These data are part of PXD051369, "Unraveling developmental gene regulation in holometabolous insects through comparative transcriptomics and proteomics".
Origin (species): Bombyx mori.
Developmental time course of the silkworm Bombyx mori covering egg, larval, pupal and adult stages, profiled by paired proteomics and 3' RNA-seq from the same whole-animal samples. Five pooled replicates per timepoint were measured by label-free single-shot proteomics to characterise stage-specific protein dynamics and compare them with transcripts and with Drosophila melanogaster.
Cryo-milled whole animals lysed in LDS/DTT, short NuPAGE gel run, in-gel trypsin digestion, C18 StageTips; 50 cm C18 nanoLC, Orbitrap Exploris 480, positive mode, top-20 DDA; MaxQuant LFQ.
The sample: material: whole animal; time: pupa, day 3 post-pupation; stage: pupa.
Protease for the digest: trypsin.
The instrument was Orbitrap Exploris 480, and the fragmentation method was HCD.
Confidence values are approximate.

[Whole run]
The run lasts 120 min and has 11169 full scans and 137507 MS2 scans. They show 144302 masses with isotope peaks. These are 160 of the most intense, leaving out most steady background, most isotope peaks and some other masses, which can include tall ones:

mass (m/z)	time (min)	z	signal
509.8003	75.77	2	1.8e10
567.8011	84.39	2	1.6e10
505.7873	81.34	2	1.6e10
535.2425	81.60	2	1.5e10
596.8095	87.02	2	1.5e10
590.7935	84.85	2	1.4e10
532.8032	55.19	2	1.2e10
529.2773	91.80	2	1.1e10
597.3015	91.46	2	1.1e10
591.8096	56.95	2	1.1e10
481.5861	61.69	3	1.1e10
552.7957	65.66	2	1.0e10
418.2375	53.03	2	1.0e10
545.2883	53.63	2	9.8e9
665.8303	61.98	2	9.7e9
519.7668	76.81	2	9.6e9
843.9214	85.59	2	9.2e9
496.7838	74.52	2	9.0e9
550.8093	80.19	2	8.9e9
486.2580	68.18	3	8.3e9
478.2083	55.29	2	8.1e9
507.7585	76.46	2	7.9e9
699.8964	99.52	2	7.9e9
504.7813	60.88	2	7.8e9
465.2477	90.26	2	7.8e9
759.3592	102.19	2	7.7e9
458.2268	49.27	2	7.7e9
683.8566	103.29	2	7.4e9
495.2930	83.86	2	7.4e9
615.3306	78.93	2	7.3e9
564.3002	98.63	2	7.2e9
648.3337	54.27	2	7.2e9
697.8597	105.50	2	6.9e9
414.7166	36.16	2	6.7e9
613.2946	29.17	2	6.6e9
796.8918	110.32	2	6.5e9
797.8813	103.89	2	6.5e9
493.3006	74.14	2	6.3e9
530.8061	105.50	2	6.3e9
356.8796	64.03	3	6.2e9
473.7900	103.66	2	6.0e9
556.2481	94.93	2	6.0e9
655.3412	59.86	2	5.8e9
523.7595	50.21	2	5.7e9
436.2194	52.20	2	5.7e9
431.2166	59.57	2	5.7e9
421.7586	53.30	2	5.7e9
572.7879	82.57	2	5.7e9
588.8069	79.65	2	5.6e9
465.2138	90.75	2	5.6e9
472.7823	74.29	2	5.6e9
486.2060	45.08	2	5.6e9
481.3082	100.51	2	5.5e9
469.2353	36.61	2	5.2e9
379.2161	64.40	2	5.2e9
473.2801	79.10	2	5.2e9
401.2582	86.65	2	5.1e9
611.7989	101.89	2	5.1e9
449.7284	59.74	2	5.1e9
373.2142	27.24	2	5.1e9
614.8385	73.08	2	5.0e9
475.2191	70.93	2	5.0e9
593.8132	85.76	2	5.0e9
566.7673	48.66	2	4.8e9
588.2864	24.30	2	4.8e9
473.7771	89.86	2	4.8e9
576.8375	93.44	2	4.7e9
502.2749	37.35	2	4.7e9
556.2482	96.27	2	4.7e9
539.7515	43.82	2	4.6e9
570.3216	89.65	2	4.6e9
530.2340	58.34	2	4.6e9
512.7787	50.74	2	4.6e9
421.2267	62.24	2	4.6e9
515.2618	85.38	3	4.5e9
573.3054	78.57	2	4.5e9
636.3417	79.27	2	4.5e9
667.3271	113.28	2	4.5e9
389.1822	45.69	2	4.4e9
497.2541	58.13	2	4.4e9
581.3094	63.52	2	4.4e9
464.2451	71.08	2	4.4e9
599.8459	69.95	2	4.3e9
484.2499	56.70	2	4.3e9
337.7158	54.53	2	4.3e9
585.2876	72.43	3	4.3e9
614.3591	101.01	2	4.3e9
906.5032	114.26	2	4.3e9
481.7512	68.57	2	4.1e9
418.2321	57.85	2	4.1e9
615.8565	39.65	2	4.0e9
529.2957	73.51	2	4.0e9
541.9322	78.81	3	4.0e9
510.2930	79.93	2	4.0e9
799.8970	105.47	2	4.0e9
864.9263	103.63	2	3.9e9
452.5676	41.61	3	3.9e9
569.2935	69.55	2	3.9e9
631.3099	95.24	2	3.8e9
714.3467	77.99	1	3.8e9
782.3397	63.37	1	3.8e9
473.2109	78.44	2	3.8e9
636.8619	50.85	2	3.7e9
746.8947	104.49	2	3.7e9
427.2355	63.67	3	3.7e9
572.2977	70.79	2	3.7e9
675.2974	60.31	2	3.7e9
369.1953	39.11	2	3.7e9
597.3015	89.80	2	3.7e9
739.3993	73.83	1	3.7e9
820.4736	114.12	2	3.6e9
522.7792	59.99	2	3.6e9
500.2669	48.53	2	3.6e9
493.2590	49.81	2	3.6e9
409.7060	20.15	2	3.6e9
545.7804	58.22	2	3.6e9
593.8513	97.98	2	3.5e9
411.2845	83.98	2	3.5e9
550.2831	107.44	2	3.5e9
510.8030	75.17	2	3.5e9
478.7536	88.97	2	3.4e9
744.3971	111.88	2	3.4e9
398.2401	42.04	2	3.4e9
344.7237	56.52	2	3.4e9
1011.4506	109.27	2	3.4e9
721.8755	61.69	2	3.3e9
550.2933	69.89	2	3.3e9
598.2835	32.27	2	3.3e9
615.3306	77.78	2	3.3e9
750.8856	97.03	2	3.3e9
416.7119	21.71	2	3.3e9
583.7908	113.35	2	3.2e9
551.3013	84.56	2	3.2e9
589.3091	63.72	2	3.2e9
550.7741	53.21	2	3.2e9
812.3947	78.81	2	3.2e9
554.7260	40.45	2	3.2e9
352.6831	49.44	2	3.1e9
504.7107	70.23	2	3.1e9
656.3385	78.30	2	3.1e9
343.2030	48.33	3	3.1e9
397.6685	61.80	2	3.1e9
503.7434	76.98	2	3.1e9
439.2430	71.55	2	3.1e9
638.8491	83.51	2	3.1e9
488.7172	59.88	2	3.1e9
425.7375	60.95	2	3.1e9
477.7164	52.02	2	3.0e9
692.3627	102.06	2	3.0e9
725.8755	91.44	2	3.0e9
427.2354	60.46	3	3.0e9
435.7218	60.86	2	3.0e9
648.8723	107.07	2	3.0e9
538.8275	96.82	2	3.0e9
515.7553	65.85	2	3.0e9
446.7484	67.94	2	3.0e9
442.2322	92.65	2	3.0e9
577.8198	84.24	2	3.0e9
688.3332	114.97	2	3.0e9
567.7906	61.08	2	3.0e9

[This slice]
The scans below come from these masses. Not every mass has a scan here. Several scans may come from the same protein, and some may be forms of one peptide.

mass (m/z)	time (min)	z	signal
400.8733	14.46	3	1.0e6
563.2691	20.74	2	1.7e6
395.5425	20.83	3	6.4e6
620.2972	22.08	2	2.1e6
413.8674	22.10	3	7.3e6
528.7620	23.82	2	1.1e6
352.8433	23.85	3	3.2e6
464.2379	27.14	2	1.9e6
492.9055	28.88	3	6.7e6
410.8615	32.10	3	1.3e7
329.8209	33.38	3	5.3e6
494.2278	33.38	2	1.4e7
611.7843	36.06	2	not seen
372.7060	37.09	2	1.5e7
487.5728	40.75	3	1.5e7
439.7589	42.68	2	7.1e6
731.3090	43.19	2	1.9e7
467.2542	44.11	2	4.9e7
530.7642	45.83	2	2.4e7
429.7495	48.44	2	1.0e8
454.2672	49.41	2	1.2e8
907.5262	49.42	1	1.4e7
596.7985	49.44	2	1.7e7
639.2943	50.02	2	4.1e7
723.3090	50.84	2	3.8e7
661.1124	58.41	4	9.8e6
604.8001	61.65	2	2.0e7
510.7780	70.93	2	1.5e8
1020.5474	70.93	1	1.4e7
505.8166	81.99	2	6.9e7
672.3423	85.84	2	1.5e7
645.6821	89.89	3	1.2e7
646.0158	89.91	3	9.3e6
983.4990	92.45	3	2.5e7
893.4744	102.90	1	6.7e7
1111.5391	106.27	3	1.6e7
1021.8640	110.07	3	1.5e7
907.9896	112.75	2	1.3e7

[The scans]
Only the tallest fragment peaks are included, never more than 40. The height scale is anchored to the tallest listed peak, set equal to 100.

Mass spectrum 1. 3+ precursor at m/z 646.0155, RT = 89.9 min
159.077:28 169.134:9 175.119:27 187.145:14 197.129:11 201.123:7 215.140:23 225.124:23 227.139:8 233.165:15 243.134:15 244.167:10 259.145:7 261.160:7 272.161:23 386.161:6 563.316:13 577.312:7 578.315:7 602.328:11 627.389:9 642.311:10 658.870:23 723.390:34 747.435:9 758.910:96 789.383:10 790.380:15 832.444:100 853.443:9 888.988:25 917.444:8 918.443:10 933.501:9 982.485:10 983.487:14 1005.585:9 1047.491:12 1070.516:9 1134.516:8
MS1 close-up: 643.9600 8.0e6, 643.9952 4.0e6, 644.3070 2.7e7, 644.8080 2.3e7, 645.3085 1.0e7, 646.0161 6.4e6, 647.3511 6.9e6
Identified fragments: y1+ +R at 175.119, y5+ at 563.316, y7+ +AI at 747.435, y9+ +GE at 933.501, y11++ +NR at 602.328, y12++ +I at 658.870, y13++ +E at 723.390, y14++ +A at 758.910, y15++ +F at 832.444, y16++ +L at 888.988, b2+ +SA at 159.077, b3+ +L at 272.161, a3+ at 244.167, internal-IT-CO at 187.145, internal-IT-H2O at 197.129, internal-SL at 201.123, internal-IT at 215.140, internal-EI-H2O at 225.124, internal-LF-CO at 233.165, internal-EI at 243.134, internal-LF at 261.160
Ranked matches: {"SALFAEINRGEAITSSLR via the M+1 peak": "very high, 99%"}

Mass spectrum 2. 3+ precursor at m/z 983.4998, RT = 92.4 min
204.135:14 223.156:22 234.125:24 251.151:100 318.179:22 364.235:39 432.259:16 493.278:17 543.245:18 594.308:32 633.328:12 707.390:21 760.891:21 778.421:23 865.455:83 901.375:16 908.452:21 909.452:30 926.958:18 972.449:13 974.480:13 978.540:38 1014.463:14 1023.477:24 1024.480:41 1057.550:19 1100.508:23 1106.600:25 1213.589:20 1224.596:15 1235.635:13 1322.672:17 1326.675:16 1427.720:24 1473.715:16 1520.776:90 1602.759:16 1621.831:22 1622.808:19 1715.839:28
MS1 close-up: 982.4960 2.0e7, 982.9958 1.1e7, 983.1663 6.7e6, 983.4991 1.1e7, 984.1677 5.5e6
Identified fragments: y5+ at 707.390, y6+ +A at 778.421, y7+ +S at 865.455, y8+ +I at 978.540, y9+ +Q at 1106.600, y10+ +E at 1235.635, y11+ +S at 1322.672, y13+ +PT at 1520.776, y13++ at 760.891, y14+ +T at 1621.831, b9+ at 972.449, b10+ +Q at 1100.508, b11+ +L at 1213.589, b12+ +L at 1326.675, b13+ +T at 1427.720, internal-PTSEQ at 543.245
Ranked matches: {"AKPSQAEEMQLLTPTSEQISAIQQYR via the M+1 peak": "very high, 99%"}

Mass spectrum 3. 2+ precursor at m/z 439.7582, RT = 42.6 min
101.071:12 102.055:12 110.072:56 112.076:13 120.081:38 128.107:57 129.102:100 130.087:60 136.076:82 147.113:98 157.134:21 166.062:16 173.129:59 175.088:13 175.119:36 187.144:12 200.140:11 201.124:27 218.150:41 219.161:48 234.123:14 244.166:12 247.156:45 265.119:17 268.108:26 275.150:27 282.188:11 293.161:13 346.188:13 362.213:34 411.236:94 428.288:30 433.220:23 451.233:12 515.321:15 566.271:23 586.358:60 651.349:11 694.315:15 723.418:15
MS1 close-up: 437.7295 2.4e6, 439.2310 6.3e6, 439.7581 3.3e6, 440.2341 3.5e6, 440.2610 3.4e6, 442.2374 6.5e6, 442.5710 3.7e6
Identified fragments: y1+ +K at 147.113, y2+ +A at 218.150, y4+ +PI at 428.288, y5+ +S at 515.321, y6+ +A at 586.358, y7+ +H at 723.418, y7++ at 362.213, b2+ +[+42.0106]-IH at 293.161, b4+ +AS at 451.233, y1-H2O+ at 129.102, y1-NH3+ at 130.087, y2-H2O+ at 200.140, y2-NH3+ at 201.124, b2-H2O+ at 275.150, b3-H2O+ at 346.188, b4-H2O+ at 433.220, a1+ at 128.107, imm(H) at 110.072
Ranked matches: {"[+42.0106]-IHASPIAK": "high, 90%"}

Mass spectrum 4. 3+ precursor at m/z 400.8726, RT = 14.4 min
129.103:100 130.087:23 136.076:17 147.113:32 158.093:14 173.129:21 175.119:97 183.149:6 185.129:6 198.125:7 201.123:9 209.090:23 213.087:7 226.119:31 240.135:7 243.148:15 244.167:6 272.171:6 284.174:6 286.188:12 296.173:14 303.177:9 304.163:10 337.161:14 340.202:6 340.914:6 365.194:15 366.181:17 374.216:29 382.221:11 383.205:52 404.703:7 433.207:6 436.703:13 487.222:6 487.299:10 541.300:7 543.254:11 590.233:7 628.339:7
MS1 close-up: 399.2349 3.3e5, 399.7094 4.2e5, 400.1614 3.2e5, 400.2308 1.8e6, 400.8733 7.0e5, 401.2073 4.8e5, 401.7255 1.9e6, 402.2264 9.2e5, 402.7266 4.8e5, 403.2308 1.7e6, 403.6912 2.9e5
Identified fragments: y1+ +K at 147.113, y2+ +H at 284.174, y7++ at 436.703, y8++ +T at 487.222, b5+ at 541.300, y1-H2O+ at 129.103, y1-NH3+ at 130.087, y7-CH4SO++ at 404.703
Ranked matches: {"KVTPDM[+15.9949]QTHK": "high, 90%"}

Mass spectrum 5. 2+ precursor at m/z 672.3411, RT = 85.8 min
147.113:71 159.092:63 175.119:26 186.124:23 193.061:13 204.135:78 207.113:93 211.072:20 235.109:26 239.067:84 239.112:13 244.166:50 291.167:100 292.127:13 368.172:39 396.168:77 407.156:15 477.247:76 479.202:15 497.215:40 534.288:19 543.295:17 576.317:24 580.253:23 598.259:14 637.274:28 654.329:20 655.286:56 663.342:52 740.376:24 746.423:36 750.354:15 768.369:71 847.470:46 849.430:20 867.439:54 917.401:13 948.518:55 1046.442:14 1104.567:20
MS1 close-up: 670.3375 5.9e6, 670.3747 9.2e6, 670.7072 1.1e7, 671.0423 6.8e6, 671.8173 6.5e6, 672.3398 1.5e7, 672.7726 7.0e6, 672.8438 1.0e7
Identified fragments: y1+ +K at 147.113, y2+ +G at 204.135, y3+ +S at 291.167, y4+ +W at 477.247, y5+ +V at 576.317, y7+ +GL at 746.423, y8+ +T at 847.470, y9+ +T at 948.518, y10++ +H at 543.295, b3+ +[-17.0265]-QFH at 396.168, b4+ +T at 497.215, b5+ +T at 598.259, b6+ +G at 655.286, b7+ +L at 768.369, b8+ +V at 867.439, y2-H2O+ at 186.124, y10-H2O++ at 534.288, b4-H2O+ at 479.202, b5-H2O+ at 580.253, b6-H2O+ at 637.274, b7-H2O+ at 750.354, b8-H2O+ at 849.430, a3+ at 368.172, a7+ at 740.376, parent-H2O++ at 663.342, internal-HT at 239.112, imm(W) at 159.092
Ranked matches: {"[-17.0265]-QFHTTGLVWSGK": "very high, 99%"}

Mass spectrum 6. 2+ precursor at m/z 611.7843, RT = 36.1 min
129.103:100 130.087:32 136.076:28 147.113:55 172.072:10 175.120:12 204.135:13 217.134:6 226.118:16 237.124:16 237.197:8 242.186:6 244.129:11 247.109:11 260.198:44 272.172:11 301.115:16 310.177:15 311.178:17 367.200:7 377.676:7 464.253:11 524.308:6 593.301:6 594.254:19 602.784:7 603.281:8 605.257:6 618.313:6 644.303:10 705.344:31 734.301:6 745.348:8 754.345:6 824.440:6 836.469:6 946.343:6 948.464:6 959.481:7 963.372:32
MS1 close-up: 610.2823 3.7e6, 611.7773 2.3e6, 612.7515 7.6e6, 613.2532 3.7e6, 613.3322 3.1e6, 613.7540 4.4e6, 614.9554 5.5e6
Identified fragments: y1+ +K at 147.113, y2+ +L at 260.198, y5+ +END at 618.313, y6+ +S at 705.344, y8+ +DK at 948.464, b5+ at 605.257, b6+ +E at 734.301, b8+ +ND at 963.372, y1-H2O+ at 129.103, y1-NH3+ at 130.087, y2-H2O+ at 242.186, b8-NH3+ at 946.343, a2+ at 247.109, parent-H2O++ at 602.784, internal-DK at 244.129, imm(Y) at 136.076, parent-H2O++ 13C at 603.281
Ranked matches: {"[-17.0265]-QYDKSENDLK": "very high, 99%"}

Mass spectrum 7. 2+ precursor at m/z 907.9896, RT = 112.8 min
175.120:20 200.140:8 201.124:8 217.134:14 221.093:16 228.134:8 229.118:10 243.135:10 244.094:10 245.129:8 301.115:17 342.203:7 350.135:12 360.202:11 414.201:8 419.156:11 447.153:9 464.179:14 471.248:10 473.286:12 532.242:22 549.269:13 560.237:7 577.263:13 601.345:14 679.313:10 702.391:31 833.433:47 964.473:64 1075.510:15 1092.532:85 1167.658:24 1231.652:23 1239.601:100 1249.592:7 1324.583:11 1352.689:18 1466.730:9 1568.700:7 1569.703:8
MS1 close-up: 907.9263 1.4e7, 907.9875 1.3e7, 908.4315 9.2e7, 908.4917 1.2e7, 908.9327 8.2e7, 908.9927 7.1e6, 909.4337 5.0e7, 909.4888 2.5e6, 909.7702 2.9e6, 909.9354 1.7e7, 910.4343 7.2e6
Identified fragments: y1+ +R at 175.120, y10+ at 1231.652, b2+ +EV at 229.118, b3+ +I at 342.203, b4+ +E at 471.248, y10-CH4SO+ at 1167.658, a2+ at 201.124
Ranked matches: {"EVIELPLM[+15.9949]NPELFVR": "high, 90%"}

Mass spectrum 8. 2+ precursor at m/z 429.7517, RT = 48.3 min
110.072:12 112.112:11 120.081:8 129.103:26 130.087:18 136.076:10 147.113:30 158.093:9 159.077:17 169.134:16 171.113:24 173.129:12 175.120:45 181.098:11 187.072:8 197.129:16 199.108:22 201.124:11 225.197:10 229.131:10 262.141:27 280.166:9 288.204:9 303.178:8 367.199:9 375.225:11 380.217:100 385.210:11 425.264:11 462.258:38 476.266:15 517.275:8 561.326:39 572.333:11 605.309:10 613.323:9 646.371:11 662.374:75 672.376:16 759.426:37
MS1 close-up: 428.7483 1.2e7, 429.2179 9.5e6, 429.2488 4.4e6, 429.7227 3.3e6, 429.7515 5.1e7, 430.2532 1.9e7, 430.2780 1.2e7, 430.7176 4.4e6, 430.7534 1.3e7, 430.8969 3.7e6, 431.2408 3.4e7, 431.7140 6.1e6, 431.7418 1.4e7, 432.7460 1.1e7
Identified fragments: y1+ +K at 147.113, y2+ +D at 262.141, y3+ +I at 375.225, y4+ +S at 462.258, y5+ +V at 561.326, y6+ +T at 662.374, y7+ +P at 759.426, y7++ at 380.217, b2+ +VP at 197.129, y1-H2O+ at 129.103, y1-NH3+ at 130.087, b3-H2O+ at 280.166, a2+ at 169.134, internal-PT-CO at 171.113, internal-TV-CO at 173.129, internal-PT-H2O at 181.098, internal-PT at 199.108, internal-TV at 201.124, internal-PTVS at 385.210, internal-PTVSID at 613.323
Ranked matches: {"VPTVSIDK": "very high, 99%"}

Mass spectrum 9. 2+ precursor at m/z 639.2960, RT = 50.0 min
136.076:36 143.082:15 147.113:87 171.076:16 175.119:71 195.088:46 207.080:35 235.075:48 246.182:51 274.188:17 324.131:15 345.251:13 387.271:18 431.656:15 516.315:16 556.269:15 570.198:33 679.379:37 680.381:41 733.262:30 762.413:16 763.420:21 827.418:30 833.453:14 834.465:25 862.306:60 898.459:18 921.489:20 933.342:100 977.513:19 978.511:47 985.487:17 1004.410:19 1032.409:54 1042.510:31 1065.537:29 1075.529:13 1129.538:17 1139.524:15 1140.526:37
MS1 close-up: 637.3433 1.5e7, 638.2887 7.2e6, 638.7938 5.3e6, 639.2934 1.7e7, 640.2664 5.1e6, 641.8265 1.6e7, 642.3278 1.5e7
Identified fragments: y1+ +K at 147.113, y2+ +V at 246.182, y3+ +V at 345.251, y10+ at 1140.526, b2+ +HG at 195.088, b3+ +E at 324.131, b5+ +MD at 570.198, b6+ +Y at 733.262, b7+ +E at 862.306, b7++ at 431.656, b8+ +A at 933.342, b9+ +V at 1032.409, a9+ at 1004.410, imm(Y) at 136.076
Ranked matches: {"HGEMDYEAVVK": "very high, 99%"}

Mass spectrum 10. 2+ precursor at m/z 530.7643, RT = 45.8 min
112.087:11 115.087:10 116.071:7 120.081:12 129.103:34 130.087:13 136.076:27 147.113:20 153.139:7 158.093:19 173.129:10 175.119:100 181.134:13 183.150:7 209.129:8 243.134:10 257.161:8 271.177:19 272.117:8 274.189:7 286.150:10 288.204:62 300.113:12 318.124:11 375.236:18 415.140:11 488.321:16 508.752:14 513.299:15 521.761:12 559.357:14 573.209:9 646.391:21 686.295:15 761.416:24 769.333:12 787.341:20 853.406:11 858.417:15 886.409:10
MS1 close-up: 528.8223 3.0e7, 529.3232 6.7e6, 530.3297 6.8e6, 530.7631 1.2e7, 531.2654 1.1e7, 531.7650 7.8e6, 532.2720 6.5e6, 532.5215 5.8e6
Identified fragments: y1+ +R at 175.119, y2+ +V at 274.189, y3+ +T at 375.236, y4+ +L at 488.321, y5+ +A at 559.357, y6+ +S at 646.391, y7+ +D at 761.416, b2+ +C[+39.9949]R at 300.113, b3+ +D at 415.140, b5+ +SA at 573.209, b6+ +L at 686.295, b7+ +T at 787.341, b8+ +V at 886.409, y1-NH3+ at 158.093, y2-NH3+ at 257.161, y5-H2O++ at 271.177, b7-H2O+ at 769.333, a2+ at 272.117, a8+ at 858.417, parent-H2O++ at 521.761, imm(R-NH3) at 112.087
Ranked matches: {"C[+39.9949]RDSALTVR": "moderate, 75%", "another sequence or form": "very low, 25%"}

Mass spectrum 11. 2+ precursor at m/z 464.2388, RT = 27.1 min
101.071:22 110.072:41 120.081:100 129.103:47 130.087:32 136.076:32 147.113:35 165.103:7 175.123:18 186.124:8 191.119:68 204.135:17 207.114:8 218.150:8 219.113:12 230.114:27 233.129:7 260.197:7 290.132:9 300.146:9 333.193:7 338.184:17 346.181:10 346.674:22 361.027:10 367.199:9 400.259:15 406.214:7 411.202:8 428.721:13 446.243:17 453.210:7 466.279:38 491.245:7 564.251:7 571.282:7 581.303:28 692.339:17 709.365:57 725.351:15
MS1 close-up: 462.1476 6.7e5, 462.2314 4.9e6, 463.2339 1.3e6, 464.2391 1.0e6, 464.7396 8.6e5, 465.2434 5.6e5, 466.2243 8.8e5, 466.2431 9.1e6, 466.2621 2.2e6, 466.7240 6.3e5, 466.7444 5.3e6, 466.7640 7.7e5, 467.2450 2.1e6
Identified fragments: y1+ +K at 147.113, y3+ +YR at 466.279, y4+ +D at 581.303, y5+ +Q at 709.365, y6++ +F at 428.721, b2+ +AF at 219.113, y1-H2O+ at 129.103, y1-NH3+ at 130.087, y5-NH3+ at 692.339, y5-H2O++ at 346.181, y5-NH3++ at 346.674, a2+ at 191.119, imm(Q) at 101.071, imm(F) at 120.081, imm(Y) at 136.076
Ranked matches: {"AFQDYRK": "very high, 99%"}

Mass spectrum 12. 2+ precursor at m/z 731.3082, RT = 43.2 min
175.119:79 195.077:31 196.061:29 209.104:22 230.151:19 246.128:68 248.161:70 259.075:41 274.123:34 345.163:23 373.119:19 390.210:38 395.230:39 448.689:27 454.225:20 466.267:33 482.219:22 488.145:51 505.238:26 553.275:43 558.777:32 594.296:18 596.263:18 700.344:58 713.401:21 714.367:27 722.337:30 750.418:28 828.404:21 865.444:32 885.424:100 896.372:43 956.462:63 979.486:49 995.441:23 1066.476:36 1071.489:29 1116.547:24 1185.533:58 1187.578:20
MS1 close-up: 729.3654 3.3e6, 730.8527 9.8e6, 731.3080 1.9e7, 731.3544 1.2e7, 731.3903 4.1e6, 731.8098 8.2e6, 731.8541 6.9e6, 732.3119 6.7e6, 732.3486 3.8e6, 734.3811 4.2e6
Identified fragments: y1+ +R at 175.119, y3+ +TN at 390.210, y4+ +Y at 553.275, y5+ +F at 700.344, y6+ +Q at 828.404, y7+ +G at 885.424, y8+ +A at 956.462, y9+ +D at 1071.489, y10+ +N at 1185.533, b2-H2O+ at 259.075, b3-H2O+ at 373.119, b4-H2O+ at 488.145
Ranked matches: {"EM[+15.9949]NDAGQFYTNR": "very high, 99%"}

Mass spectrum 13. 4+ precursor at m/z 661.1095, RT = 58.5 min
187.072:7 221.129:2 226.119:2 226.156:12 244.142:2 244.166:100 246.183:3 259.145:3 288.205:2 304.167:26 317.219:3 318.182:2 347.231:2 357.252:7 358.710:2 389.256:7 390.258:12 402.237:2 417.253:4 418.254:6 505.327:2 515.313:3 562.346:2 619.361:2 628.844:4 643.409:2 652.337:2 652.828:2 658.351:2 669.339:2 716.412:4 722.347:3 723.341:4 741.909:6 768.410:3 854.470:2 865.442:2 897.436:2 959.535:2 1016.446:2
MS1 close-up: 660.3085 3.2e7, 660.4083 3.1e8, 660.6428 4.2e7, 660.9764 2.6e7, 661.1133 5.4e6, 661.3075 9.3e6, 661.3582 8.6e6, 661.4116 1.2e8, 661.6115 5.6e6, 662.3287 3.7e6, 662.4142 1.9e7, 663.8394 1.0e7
Identified fragments: y5+ at 619.361, y6+ +P at 716.412, y6++ at 358.710, y8+ +DK at 959.535, y14++ at 741.909, y16++ +PQ at 854.470, b13++ at 628.844
Ranked matches: {"ATSAAGHKPLPQPGAGQLDKPPVFTR": "low, 60%", "another sequence or form": "low, 40%"}

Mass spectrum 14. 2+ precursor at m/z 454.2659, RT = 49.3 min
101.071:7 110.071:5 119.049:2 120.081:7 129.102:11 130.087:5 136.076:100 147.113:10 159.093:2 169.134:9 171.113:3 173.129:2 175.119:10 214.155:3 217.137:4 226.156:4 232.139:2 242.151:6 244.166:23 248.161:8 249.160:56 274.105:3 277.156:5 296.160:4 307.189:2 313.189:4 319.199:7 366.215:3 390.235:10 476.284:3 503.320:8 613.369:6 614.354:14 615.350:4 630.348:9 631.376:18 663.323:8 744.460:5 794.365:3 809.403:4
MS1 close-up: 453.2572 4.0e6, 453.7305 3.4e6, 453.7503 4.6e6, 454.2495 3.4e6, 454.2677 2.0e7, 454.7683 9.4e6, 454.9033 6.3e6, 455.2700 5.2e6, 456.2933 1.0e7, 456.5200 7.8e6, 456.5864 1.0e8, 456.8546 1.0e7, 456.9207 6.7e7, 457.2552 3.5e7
Identified fragments: y1+ +K at 147.113, y2+ +T at 248.161, y3+ +A at 319.199, y4+ +A at 390.235, y5+ +L at 503.320, y6+ +Q at 631.376, y7+ +I at 744.460, b2+ +YI at 277.156, y1-H2O+ at 129.102, y1-NH3+ at 130.087, y6-H2O+ at 613.369, y6-NH3+ at 614.354, y6-H2O++ at 307.189, a2+ at 249.160, internal-IQ-CO at 214.155, internal-IQ at 242.151, internal-QLA at 313.189, imm(Q) at 101.071, imm(Y) at 136.076
Ranked matches: {"YIQLAATK": "very high, 99%"}

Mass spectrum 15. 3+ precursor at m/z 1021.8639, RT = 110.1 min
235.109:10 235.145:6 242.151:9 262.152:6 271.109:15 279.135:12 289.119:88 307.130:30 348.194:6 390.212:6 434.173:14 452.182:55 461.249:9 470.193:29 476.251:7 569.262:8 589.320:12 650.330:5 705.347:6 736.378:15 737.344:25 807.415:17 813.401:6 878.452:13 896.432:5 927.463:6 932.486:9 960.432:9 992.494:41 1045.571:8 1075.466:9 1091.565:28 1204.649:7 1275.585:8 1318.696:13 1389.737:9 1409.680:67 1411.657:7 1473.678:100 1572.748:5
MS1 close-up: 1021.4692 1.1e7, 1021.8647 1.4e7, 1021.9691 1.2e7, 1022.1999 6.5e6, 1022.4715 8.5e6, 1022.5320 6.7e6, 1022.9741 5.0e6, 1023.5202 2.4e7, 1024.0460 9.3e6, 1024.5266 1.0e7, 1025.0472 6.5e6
Identified fragments: y2+ +SR at 262.152, y3+ +Q at 390.212, y4+ +A at 461.249, y6+ +FQ at 736.378, y7+ +A at 807.415, y8+ +A at 878.452, y9+ +N at 992.494, y10+ +V at 1091.565, y11+ +L at 1204.649, y12+ +N at 1318.696, y13+ +A at 1389.737, b2+ +AY at 235.109, b3+ +L at 348.194, b4+ +Q at 476.251, b8+ at 932.486, b9+ +I at 1045.571
Ranked matches: {"AYLQLSQQIGGDVATQANLVNAAFQAQSR via the M+1 peak": "very high, 99%"}

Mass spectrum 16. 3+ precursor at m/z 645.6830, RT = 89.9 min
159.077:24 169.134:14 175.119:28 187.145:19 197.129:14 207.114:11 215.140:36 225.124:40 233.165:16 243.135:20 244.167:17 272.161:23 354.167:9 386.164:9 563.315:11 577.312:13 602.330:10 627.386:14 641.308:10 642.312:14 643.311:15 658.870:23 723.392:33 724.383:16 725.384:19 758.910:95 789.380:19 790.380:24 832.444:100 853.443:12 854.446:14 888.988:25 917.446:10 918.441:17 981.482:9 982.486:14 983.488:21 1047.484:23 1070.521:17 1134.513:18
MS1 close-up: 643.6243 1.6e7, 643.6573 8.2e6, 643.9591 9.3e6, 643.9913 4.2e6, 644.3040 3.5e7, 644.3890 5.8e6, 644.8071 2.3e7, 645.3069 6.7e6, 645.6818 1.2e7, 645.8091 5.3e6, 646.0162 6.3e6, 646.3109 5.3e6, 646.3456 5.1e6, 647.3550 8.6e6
Identified fragments: y1+ +R at 175.119, y5+ at 563.315, y11++ at 602.330, y12++ +I at 658.870, y13++ +E at 723.392, y14++ +A at 758.910, y15++ +F at 832.444, y16++ +L at 888.988, b2+ +SA at 159.077, b3+ +L at 272.161, a3+ at 244.167, internal-IT-CO at 187.145, internal-IT-H2O at 197.129, internal-IT at 215.140, internal-EI-H2O at 225.124, internal-EI at 243.135
Ranked matches: {"SALFAEINRGEAITSSLR": "high, 90%"}

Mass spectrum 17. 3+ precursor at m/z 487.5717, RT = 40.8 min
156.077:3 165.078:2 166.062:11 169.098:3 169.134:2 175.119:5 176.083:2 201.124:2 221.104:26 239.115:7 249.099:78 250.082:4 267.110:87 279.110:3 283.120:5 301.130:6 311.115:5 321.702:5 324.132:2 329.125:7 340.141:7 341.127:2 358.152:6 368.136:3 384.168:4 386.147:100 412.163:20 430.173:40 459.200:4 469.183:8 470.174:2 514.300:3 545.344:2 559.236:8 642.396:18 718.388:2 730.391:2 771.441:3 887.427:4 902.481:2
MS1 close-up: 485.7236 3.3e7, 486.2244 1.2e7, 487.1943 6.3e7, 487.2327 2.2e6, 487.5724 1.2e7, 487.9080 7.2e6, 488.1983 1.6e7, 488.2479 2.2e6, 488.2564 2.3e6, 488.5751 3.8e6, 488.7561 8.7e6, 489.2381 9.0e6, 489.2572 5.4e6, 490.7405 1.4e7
Identified fragments: y4+ at 545.344, y5+ +P at 642.396, y5++ at 321.702, y6+ +E at 771.441, y7+ +M at 902.481, b2+ +PA at 169.098, b6+ at 559.236
Ranked matches: {"PASTSDMEPLREK": "high, 90%"}

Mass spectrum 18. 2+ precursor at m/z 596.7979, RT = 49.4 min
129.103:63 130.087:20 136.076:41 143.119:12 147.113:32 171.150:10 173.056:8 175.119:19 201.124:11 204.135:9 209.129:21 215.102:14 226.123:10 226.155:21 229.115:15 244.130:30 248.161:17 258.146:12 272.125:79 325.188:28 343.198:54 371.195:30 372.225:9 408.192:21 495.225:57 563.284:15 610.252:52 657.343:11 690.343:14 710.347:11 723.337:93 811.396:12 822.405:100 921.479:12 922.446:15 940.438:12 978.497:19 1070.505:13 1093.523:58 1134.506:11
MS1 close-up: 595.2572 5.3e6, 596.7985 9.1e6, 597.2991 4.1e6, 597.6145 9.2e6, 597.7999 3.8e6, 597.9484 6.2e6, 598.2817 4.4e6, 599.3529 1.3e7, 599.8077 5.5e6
Identified fragments: y1+ +K at 147.113, y2+ +T at 248.161, y3+ +C[+57.0215] at 408.192, y4+ +S at 495.225, y5+ +D at 610.252, y6+ +L at 723.337, y7+ +V at 822.405, y8+ +V at 921.479, y9+ +G at 978.497, y10+ +N[+0.9840] at 1093.523, b2+ +VN[+0.9840] at 215.102, b3+ +G at 272.125, b4+ +V at 371.195, y1-H2O+ at 129.103, y1-NH3+ at 130.087, a3+ at 244.130, a4+ at 343.198, internal-N[+0.9840]G at 173.056
Ranked matches: {"VN[+0.9840]GVVLDSC[+57.0215]TK": "very high, 99%"}

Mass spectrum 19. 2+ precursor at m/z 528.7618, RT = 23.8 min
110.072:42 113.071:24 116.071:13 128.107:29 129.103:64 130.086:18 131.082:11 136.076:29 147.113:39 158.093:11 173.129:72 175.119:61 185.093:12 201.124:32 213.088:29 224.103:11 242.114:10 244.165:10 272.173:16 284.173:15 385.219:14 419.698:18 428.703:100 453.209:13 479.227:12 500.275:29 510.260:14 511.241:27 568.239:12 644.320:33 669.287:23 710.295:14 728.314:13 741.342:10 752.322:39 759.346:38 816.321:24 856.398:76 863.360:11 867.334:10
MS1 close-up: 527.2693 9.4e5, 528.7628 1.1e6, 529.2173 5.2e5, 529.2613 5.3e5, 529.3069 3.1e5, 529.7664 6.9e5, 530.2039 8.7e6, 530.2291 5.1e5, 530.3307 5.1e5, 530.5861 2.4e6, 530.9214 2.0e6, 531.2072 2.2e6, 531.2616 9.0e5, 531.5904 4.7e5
Identified fragments: y1+ +K at 147.113, y2+ +H at 284.173, y3+ +T at 385.219, y5+ +MQ at 644.320, y6+ +D at 759.346, y7+ +P at 856.398, y7++ at 428.703, y8++ +T at 479.227, b2+ +VT at 201.124, y1-H2O+ at 129.103, y1-NH3+ at 130.086, y6-H2O+ at 741.342, y7-H2O++ at 419.698, a2+ at 173.129, internal-PD-CO at 185.093, internal-PD at 213.088, internal-PDMQTH at 710.295, imm(H) at 110.072
Ranked matches: {"VTPDMQTHK": "very high, 98%"}

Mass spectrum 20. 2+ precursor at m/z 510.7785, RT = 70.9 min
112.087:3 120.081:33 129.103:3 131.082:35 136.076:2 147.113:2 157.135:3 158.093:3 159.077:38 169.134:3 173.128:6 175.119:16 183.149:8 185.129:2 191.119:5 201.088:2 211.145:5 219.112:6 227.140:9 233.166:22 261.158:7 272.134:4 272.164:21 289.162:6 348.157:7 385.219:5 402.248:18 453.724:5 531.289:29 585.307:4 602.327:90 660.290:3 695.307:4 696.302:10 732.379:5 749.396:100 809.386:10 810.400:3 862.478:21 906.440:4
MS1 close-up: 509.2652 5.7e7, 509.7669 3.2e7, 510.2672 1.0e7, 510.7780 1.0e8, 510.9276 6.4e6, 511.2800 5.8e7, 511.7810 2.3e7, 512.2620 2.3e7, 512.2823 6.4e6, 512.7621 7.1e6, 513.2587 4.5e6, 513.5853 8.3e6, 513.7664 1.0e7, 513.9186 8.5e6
Compared with scan 16, this peptide measures about 914.48 Da lighter. The peaks in common include scan 16's b2+, b3+ and y1+.
Identified fragments: y1+ +R at 175.119, y2+ +N at 289.162, y3+ +I at 402.248, y4+ +E at 531.289, y5+ +A at 602.327, y6+ +F at 749.396, y7+ +L at 862.478, b2+ +SA at 159.077, b3+ +L at 272.164, y1-NH3+ at 158.093, y2-NH3+ at 272.134, y3-NH3+ at 385.219, a2+ at 131.082, internal-AL-CO at 157.135, internal-AL at 185.129, internal-FA-CO at 191.119, internal-AE at 201.088, internal-FA at 219.112, internal-LF-CO at 233.166, internal-LF at 261.158, internal-FAE at 348.157, imm(R-NH3) at 112.087, imm(F) at 120.081
Ranked matches: {"SALFAEINR": "very high, 99%"}

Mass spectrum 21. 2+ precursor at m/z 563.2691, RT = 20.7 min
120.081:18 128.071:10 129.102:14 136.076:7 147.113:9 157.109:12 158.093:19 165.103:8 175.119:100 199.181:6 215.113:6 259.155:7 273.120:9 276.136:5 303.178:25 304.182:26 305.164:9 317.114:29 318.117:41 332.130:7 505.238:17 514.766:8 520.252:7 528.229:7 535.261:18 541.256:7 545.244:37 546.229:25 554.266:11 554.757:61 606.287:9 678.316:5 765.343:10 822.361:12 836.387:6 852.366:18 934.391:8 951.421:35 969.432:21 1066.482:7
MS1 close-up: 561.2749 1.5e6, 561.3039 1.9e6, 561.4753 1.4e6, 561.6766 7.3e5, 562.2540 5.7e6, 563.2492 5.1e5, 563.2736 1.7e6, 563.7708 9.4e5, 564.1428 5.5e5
Identified fragments: y1+ +R at 175.119, y6+ at 606.287, y8+ +SE at 822.361, y9+ +F at 969.432, b2+ +RF at 304.182, b4+ +SE at 520.252, b6+ +GT at 678.316, b7+ +S at 765.343, b8+ +A at 836.387, b9+ +D at 951.421, y1-H2O+ at 157.109, y1-NH3+ at 158.093, y2-NH3+ at 273.120, b9-NH3+ at 934.391, parent-H2O++ at 554.266, parent-NH3++ at 554.757, imm(F) at 120.081
Ranked matches: {"RFSEGTSADR": "very high, 99%"}

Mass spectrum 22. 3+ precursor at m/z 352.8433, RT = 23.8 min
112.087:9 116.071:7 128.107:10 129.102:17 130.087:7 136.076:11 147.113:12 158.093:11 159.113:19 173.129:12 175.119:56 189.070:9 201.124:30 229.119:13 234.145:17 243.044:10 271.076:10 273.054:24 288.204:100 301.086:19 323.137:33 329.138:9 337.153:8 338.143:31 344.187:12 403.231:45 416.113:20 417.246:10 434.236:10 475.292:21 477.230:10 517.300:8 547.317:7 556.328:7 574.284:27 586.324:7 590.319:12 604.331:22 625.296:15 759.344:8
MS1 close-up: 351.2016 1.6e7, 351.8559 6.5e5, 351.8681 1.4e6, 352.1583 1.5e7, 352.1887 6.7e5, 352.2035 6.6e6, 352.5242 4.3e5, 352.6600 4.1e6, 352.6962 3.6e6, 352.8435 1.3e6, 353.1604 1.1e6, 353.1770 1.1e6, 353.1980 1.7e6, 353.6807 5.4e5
Identified fragments: y1+ +K at 147.113, y6+ at 759.344, b2+ +VT at 201.124, y1-H2O+ at 129.102, y1-NH3+ at 130.087, a2+ at 173.129
Ranked matches: {"VTPDMQTHK": "low, 45%", "another sequence or form": "low, 55%"}

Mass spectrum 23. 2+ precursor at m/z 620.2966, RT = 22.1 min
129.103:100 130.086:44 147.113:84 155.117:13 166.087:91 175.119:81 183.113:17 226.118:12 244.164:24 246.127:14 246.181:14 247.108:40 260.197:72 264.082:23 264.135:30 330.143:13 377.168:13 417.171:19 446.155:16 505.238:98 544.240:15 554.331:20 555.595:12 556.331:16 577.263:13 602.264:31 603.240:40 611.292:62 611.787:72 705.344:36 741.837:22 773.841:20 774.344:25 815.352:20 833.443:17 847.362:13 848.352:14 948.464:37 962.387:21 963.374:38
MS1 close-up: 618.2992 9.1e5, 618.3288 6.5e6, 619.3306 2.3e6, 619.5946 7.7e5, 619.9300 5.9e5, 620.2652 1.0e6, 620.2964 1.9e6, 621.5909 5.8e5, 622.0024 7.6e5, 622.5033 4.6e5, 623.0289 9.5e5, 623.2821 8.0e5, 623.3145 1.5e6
Relative to scan 6, this peptide measures about 17.02 Da heavier. Shared peaks include that scan's y1+, y2+, y6+ and y8+.
Identified fragments: y1+ +K at 147.113, y2+ +L at 260.197, y6+ at 705.344, y7+ +K at 833.443, y8+ +D at 948.464, y1-H2O+ at 129.103, y1-NH3+ at 130.086, b7-H2O+ at 847.362, b7-NH3+ at 848.352, b8-H2O+ at 962.387, b8-NH3+ at 963.374, a2+ at 264.135, parent-H2O++ at 611.292, parent-NH3++ at 611.787, internal-SEND at 446.155
Ranked matches: {"QYDKSENDLK": "very high, 99%"}

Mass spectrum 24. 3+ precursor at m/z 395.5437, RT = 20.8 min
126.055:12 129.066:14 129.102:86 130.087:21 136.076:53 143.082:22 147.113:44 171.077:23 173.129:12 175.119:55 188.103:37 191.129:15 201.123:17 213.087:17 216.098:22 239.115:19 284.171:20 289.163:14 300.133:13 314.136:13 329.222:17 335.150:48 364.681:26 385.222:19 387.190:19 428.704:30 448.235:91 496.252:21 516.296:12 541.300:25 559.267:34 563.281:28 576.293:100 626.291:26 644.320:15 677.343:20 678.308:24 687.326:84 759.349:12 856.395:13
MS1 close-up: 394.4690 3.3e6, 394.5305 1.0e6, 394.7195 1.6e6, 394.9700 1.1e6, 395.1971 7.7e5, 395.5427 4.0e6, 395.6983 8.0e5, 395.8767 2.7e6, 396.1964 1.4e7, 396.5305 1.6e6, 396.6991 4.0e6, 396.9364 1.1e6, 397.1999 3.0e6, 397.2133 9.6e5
Relative to scan 4, this peptide measures about 15.99 Da lighter. The peaks in common include scan 4's b5+, y1+ and y2+. Shifted by that mass, divided by the ion's charge: scan 4's y7++ to 428.704.
Identified fragments: y1+ +K at 147.113, y2+ +H at 284.171, y3+ +T at 385.222, y5+ +MQ at 644.320, y6+ +D at 759.349, y7+ +P at 856.395, y7++ at 428.704, b3+ +KVT at 329.222, b5+ +PD at 541.300, y1-H2O+ at 129.102, y1-NH3+ at 130.087, y4-NH3+ at 496.252
Ranked matches: {"KVTPDMQTHK": "very high, 99%"}

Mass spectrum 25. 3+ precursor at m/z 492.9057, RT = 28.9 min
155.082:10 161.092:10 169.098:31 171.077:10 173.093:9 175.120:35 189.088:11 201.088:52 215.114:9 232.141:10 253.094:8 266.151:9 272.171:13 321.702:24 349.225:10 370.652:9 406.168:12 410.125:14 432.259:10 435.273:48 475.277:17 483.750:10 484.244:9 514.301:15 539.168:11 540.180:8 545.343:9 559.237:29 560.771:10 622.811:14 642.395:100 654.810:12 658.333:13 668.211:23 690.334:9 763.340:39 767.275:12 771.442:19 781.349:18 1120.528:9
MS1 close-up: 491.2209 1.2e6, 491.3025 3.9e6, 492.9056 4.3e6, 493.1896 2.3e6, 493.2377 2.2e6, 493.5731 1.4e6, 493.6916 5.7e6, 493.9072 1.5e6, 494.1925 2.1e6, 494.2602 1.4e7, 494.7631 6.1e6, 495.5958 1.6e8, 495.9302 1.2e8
Relative to scan 17, the neutral mass is about 16.00 Da heavier. Recurring here: scan 17's b2+, b6+, y4+, y5+, y5++ and y6+.
Identified fragments: y3+ +REK at 432.259, y4+ +L at 545.343, y5+ +P at 642.395, y5++ at 321.702, y6+ +E at 771.442, y9+ +SDM[+15.9949] at 1120.528, y9++ at 560.771, y11++ +ST at 654.810, y12++ +A at 690.334, b2+ +PA at 169.098, b6+ at 559.237, y11-CH4SO++ at 622.811, y12-CH4SO++ at 658.333
Ranked matches: {"PASTSDM[+15.9949]EPLREK": "very high, 99%"}

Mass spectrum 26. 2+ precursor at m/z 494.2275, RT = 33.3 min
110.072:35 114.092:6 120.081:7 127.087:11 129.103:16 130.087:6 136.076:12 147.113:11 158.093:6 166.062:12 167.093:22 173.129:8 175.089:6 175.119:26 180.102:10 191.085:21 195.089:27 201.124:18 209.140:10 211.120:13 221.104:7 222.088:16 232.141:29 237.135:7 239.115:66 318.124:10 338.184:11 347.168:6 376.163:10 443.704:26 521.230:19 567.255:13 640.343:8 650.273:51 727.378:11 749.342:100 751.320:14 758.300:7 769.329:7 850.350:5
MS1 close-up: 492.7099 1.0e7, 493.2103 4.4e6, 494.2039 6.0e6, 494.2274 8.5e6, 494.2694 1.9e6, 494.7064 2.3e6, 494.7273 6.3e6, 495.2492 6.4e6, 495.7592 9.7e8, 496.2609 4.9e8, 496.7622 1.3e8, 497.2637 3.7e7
Identified fragments: y1+ +R at 175.119, y3+ +WC[+57.0215] at 521.230, y4+ +E at 650.273, y5+ +V at 749.342, y6++ +H at 443.704, b2+ +TH at 239.115, b3+ +V at 338.184, y1-NH3+ at 158.093, y2-NH3+ at 318.124, b2-H2O+ at 221.104, a2+ at 211.120, internal-HV-CO at 209.140, internal-HV at 237.135, imm(H) at 110.072
Ranked matches: {"THVEWC[+57.0215]R": "very high, 99%"}

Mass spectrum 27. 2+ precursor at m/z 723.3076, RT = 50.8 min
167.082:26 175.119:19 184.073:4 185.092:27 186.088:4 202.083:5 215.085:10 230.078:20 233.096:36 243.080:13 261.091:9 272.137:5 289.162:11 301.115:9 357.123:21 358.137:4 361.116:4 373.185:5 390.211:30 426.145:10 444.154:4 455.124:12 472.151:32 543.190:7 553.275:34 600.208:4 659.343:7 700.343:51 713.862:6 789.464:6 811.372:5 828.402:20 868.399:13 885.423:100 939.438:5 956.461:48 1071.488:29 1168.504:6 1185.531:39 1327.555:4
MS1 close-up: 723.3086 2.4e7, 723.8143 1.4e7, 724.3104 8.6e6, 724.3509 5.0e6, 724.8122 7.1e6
Relative to scan 12, the neutral mass is about 16.00 Da lighter. Recurring here: scan 12's y3+, y4+, y5+, y6+, y7+, y8+, y9+ and y10+.
Identified fragments: y1+ +R at 175.119, y2+ +N at 289.162, y3+ +T at 390.211, y4+ +Y at 553.275, y5+ +F at 700.343, y6+ +Q at 828.402, y7+ +G at 885.423, y8+ +A at 956.461, y9+ +D at 1071.488, y10+ +N at 1185.531, b2+ +EM at 261.091, y2-NH3+ at 272.137, y3-NH3+ at 373.185, y6-NH3+ at 811.372, y7-NH3+ at 868.399, y8-NH3+ at 939.438, y10-NH3+ at 1168.504, b2-H2O+ at 243.080, b3-H2O+ at 357.123, b4-H2O+ at 472.151, b5-H2O+ at 543.190, b6-H2O+ at 600.208, a2+ at 233.096, internal-GQ at 186.088, internal-ND-CO at 202.083, internal-ND at 230.078, internal-NDA at 301.115, internal-NDAG at 358.137, internal-MND at 361.116
Ranked matches: {"EMNDAGQFYTNR": "very high, 99%"}

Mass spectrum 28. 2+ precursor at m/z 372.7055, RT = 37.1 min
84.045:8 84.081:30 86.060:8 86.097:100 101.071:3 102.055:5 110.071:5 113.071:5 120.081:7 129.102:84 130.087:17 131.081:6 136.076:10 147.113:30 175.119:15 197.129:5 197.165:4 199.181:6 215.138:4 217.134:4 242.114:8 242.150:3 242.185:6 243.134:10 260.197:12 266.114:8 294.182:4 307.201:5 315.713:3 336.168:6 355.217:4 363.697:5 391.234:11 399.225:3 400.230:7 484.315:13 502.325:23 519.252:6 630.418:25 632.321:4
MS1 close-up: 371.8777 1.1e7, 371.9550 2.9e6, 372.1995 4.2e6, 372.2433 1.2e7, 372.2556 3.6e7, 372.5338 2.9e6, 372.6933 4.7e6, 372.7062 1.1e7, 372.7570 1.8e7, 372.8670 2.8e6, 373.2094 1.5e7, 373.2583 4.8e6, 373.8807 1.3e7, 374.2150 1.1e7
Identified fragments: y1+ +K at 147.113, y2+ +F at 294.182, y3+ +P at 391.234, y1-H2O+ at 129.102, y1-NH3+ at 130.087, b3-NH3+ at 266.114, b4-H2O+ at 336.168, a1+ at 101.071, parent-H2O++ at 363.697, imm(Q-NH3) at 84.045, imm(K-NH3) at 84.081, imm(F) at 120.081
Ranked matches: {"QGPAPFK": "low, 60%", "another sequence or form": "low, 40%"}

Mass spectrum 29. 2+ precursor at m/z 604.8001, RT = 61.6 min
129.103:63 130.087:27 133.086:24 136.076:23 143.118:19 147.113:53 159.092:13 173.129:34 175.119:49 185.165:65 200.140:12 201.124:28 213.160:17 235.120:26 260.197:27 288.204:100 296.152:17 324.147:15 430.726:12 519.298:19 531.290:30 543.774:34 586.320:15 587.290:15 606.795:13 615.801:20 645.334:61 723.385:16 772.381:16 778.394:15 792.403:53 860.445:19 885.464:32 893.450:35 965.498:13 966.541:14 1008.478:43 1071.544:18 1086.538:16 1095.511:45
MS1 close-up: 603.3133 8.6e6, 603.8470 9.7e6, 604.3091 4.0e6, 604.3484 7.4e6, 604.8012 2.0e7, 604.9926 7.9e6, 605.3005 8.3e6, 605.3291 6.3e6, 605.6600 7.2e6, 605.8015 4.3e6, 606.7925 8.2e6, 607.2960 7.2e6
Identified fragments: y1+ +R at 175.119, y2+ +L at 288.204, y5+ +GAD at 531.290, y6+ +N at 645.334, y7+ +F at 792.403, y8+ +T at 893.450, y9+ +D at 1008.478, y10+ +S at 1095.511, b2+ +LS at 201.124, a2+ at 173.129
Ranked matches: {"LSDTFNGADLR": "very high, 99%"}

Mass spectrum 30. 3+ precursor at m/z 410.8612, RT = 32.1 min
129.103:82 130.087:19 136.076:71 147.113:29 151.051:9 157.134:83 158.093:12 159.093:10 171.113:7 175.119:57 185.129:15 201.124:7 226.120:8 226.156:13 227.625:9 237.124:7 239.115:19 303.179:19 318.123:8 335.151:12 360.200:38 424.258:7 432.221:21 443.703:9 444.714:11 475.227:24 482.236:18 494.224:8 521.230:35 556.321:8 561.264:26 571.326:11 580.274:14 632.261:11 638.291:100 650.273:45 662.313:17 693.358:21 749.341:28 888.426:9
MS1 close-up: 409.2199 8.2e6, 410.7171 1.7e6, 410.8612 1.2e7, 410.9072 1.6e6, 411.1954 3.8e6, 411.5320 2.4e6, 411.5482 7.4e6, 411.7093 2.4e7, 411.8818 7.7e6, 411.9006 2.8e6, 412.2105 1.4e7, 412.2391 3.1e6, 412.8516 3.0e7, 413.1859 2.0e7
Compared with scan 26, the neutral mass is about 243.12 Da heavier. The peaks in common include scan 26's y1+, y3+, y4+, y5+ and y6++. Moved by the same mass: scan 26's b2+ to 482.236 (b4+ here).
Identified fragments: y1+ +R at 175.119, y2+ +C[+57.0215] at 335.151, y3+ +W at 521.230, y4+ +E at 650.273, y5+ +V at 749.341, y6++ +H at 443.703, y7++ +T at 494.224, b4+ at 482.236, y1-NH3+ at 158.093, y2-NH3+ at 318.123, y4-H2O+ at 632.261, b2-H2O+ at 226.120, imm(W) at 159.093
Ranked matches: {"DKTHVEWC[+57.0215]R": "very high, 98%"}
Apparently also in the isolation window: KPTPFTEEQR, 3+, precursor 411.55. Ions: b2+ at 226.156, y2+ at 303.179, b4+ at 424.258, y3+ at 432.221, y4+ at 561.264, b5+ at 571.326, y5+ at 662.313

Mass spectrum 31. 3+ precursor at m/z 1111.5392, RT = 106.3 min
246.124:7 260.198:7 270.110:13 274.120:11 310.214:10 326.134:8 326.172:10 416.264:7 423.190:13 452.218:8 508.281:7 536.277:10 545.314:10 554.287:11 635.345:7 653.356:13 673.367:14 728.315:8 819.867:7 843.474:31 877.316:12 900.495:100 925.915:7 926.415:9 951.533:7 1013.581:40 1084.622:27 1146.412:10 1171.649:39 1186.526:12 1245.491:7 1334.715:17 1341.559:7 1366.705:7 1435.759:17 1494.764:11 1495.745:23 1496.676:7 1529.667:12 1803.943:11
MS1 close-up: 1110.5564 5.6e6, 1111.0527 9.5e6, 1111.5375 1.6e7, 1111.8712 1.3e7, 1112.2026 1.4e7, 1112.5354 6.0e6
Identified fragments: y3+ +QIR at 416.264, y5+ +QE at 673.367, y7+ +GL at 843.474, y8+ +G at 900.495, y9+ +I at 1013.581, y10+ +A at 1084.622, y11+ +S at 1171.649, y12+ +Y at 1334.715, y13+ +T at 1435.759, y17+ at 1803.943, b5+ at 554.287, b6+ +V at 653.356, b13+ at 1529.667, b3-H2O+ at 326.134, b4-H2O+ at 423.190, b5-H2O+ at 536.277, b6-H2O+ at 635.345, internal-DPG at 270.110, internal-PLV at 310.214, internal-DPL at 326.172
Ranked matches: {"EVDPLVYNMSHEDPGDVTYSAIGGLQEQIR": "high, 90%"}

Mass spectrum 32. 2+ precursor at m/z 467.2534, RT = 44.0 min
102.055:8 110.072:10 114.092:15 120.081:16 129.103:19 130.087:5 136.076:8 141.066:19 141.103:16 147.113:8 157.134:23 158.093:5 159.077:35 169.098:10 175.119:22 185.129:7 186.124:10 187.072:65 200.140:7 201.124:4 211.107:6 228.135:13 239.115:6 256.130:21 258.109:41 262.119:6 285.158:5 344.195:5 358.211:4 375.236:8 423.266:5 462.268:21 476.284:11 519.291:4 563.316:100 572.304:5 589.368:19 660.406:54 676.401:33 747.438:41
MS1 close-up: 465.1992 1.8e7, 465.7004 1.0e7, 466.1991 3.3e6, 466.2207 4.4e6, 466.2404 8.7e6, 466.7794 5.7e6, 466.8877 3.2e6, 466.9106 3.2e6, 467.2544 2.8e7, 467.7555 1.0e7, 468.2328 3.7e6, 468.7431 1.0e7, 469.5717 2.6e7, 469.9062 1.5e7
Identified fragments: y1+ +R at 175.119, y3+ +SL at 375.236, y4+ +S at 462.268, y5+ +T at 563.316, y6+ +I at 676.401, y7+ +A at 747.438, b2+ +GE at 187.072, b3+ +A at 258.109, y1-NH3+ at 158.093, y3-NH3+ at 358.211, a2+ at 159.077, internal-AI-CO at 157.134, internal-AI at 185.129, internal-SL at 201.124, imm(E) at 102.055
Ranked matches: {"GEAITSSLR": "very high, 99%"}

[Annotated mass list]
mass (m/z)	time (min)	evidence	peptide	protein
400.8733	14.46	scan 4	KVTPDM[+15.9949]QTHK	Adenylyl cyclase-associated protein (A0A8R2C7Y1)
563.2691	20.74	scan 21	RFSEGTSADR	26S proteasome regulatory ATPase subunit 10B (Q1HPL0)
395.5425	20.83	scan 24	KVTPDMQTHK	Adenylyl cyclase-associated protein (A0A8R2C7Y1)
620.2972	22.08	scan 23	QYDKSENDLK	26S proteasome regulatory ATPase subunit 10B (Q1HPL0)
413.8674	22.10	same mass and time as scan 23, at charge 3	QYDKSENDLK	26S proteasome regulatory ATPase subunit 10B (Q1HPL0)
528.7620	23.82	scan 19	VTPDMQTHK	Adenylyl cyclase-associated protein (A0A8R2C7Y1)
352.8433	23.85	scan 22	VTPDMQTHK (only a guess)	Adenylyl cyclase-associated protein (A0A8R2C7Y1), if the peptide is right
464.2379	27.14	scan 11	AFQDYRK	26S proteasome regulatory ATPase subunit 10B (Q1HPL0)
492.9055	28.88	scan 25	PASTSDM[+15.9949]EPLREK	26S proteasome regulatory ATPase subunit 10B (Q1HPL0)
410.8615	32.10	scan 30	DKTHVEWC[+57.0215]R	Adenylyl cyclase-associated protein (A0A8R2C7Y1)
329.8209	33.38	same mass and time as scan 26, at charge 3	THVEWC[+57.0215]R	Adenylyl cyclase-associated protein (A0A8R2C7Y1)
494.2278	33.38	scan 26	THVEWC[+57.0215]R	Adenylyl cyclase-associated protein (A0A8R2C7Y1)
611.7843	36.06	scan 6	[-17.0265]-QYDKSENDLK	26S proteasome regulatory ATPase subunit 10B (Q1HPL0)
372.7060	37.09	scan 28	QGPAPFK (uncertain)	Adenylyl cyclase-associated protein (A0A8R2C7Y1), if the peptide is right
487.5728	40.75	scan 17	PASTSDMEPLREK	26S proteasome regulatory ATPase subunit 10B (Q1HPL0)
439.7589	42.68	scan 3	[+42.0106]-IHASPIAK	26S proteasome regulatory ATPase subunit 10B (Q1HPL0)
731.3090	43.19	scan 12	EM[+15.9949]NDAGQFYTNR	Adenylyl cyclase-associated protein (A0A8R2C7Y1)
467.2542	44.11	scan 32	GEAITSSLR	Adenylyl cyclase-associated protein (A0A8R2C7Y1)
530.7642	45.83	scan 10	C[+39.9949]RDSALTVR (uncertain)	Adenylyl cyclase-associated protein (A0A8R2C7Y1), if the peptide is right
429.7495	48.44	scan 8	VPTVSIDK	Adenylyl cyclase-associated protein (A0A8R2C7Y1)
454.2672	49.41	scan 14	YIQLAATK	Adenylyl cyclase-associated protein (A0A8R2C7Y1)
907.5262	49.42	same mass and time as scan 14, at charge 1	YIQLAATK	Adenylyl cyclase-associated protein (A0A8R2C7Y1)
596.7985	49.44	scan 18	VN[+0.9840]GVVLDSC[+57.0215]TK	Adenylyl cyclase-associated protein (A0A8R2C7Y1)
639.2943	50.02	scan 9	HGEMDYEAVVK	26S proteasome regulatory ATPase subunit 10B (Q1HPL0)
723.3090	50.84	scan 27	EMNDAGQFYTNR	Adenylyl cyclase-associated protein (A0A8R2C7Y1)
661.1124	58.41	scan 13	ATSAAGHKPLPQPGAGQLDKPPVFTR (uncertain)	Adenylyl cyclase-associated protein (A0A8R2C7Y1), if the peptide is right
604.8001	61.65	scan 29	LSDTFNGADLR	26S proteasome regulatory ATPase subunit 10B (Q1HPL0)
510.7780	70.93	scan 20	SALFAEINR	Adenylyl cyclase-associated protein (A0A8R2C7Y1)
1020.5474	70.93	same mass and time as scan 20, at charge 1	SALFAEINR	Adenylyl cyclase-associated protein (A0A8R2C7Y1)
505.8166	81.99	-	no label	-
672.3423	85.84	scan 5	[-17.0265]-QFHTTGLVWSGK	Adenylyl cyclase-associated protein (A0A8R2C7Y1)
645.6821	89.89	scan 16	SALFAEINRGEAITSSLR	Adenylyl cyclase-associated protein (A0A8R2C7Y1)
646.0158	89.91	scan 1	SALFAEINRGEAITSSLR via the M+1 peak	Adenylyl cyclase-associated protein (A0A8R2C7Y1)
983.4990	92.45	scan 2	AKPSQAEEMQLLTPTSEQISAIQQYR via the M+1 peak	Adenylyl cyclase-associated protein (A0A8R2C7Y1)
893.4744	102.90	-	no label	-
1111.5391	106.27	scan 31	EVDPLVYNMSHEDPGDVTYSAIGGLQEQIR	26S proteasome regulatory ATPase subunit 10B (Q1HPL0)
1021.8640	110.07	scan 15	AYLQLSQQIGGDVATQANLVNAAFQAQSR via the M+1 peak	Adenylyl cyclase-associated protein (A0A8R2C7Y1)
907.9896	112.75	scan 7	EVIELPLM[+15.9949]NPELFVR	26S proteasome regulatory ATPase subunit 10B (Q1HPL0)

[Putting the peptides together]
- Scans 1, 2, 4, 5, 8, 12, 14, 15, 16, 18, 19, 20, 24, 26, 27, 30 and 32: 14 peptides of Adenylyl cyclase-associated protein (A0A8R2C7Y1). These scans cover residues 101-163, 200-211, 220-228, 243-254, 289-316, 397-407 and 435-442 of its 506 residues. Scans 10, 13, 22 and 28 may belong here too.
- Scans 3, 6, 7, 9, 11, 17, 21, 23, 25, 29 and 31: 9 peptides of 26S proteasome regulatory ATPase subunit 10B (733024, Q1HPL0). These scans cover residues 2-21, 46-55, 121-150, 154-168, 249-258 and 322-351 of its 396 residues.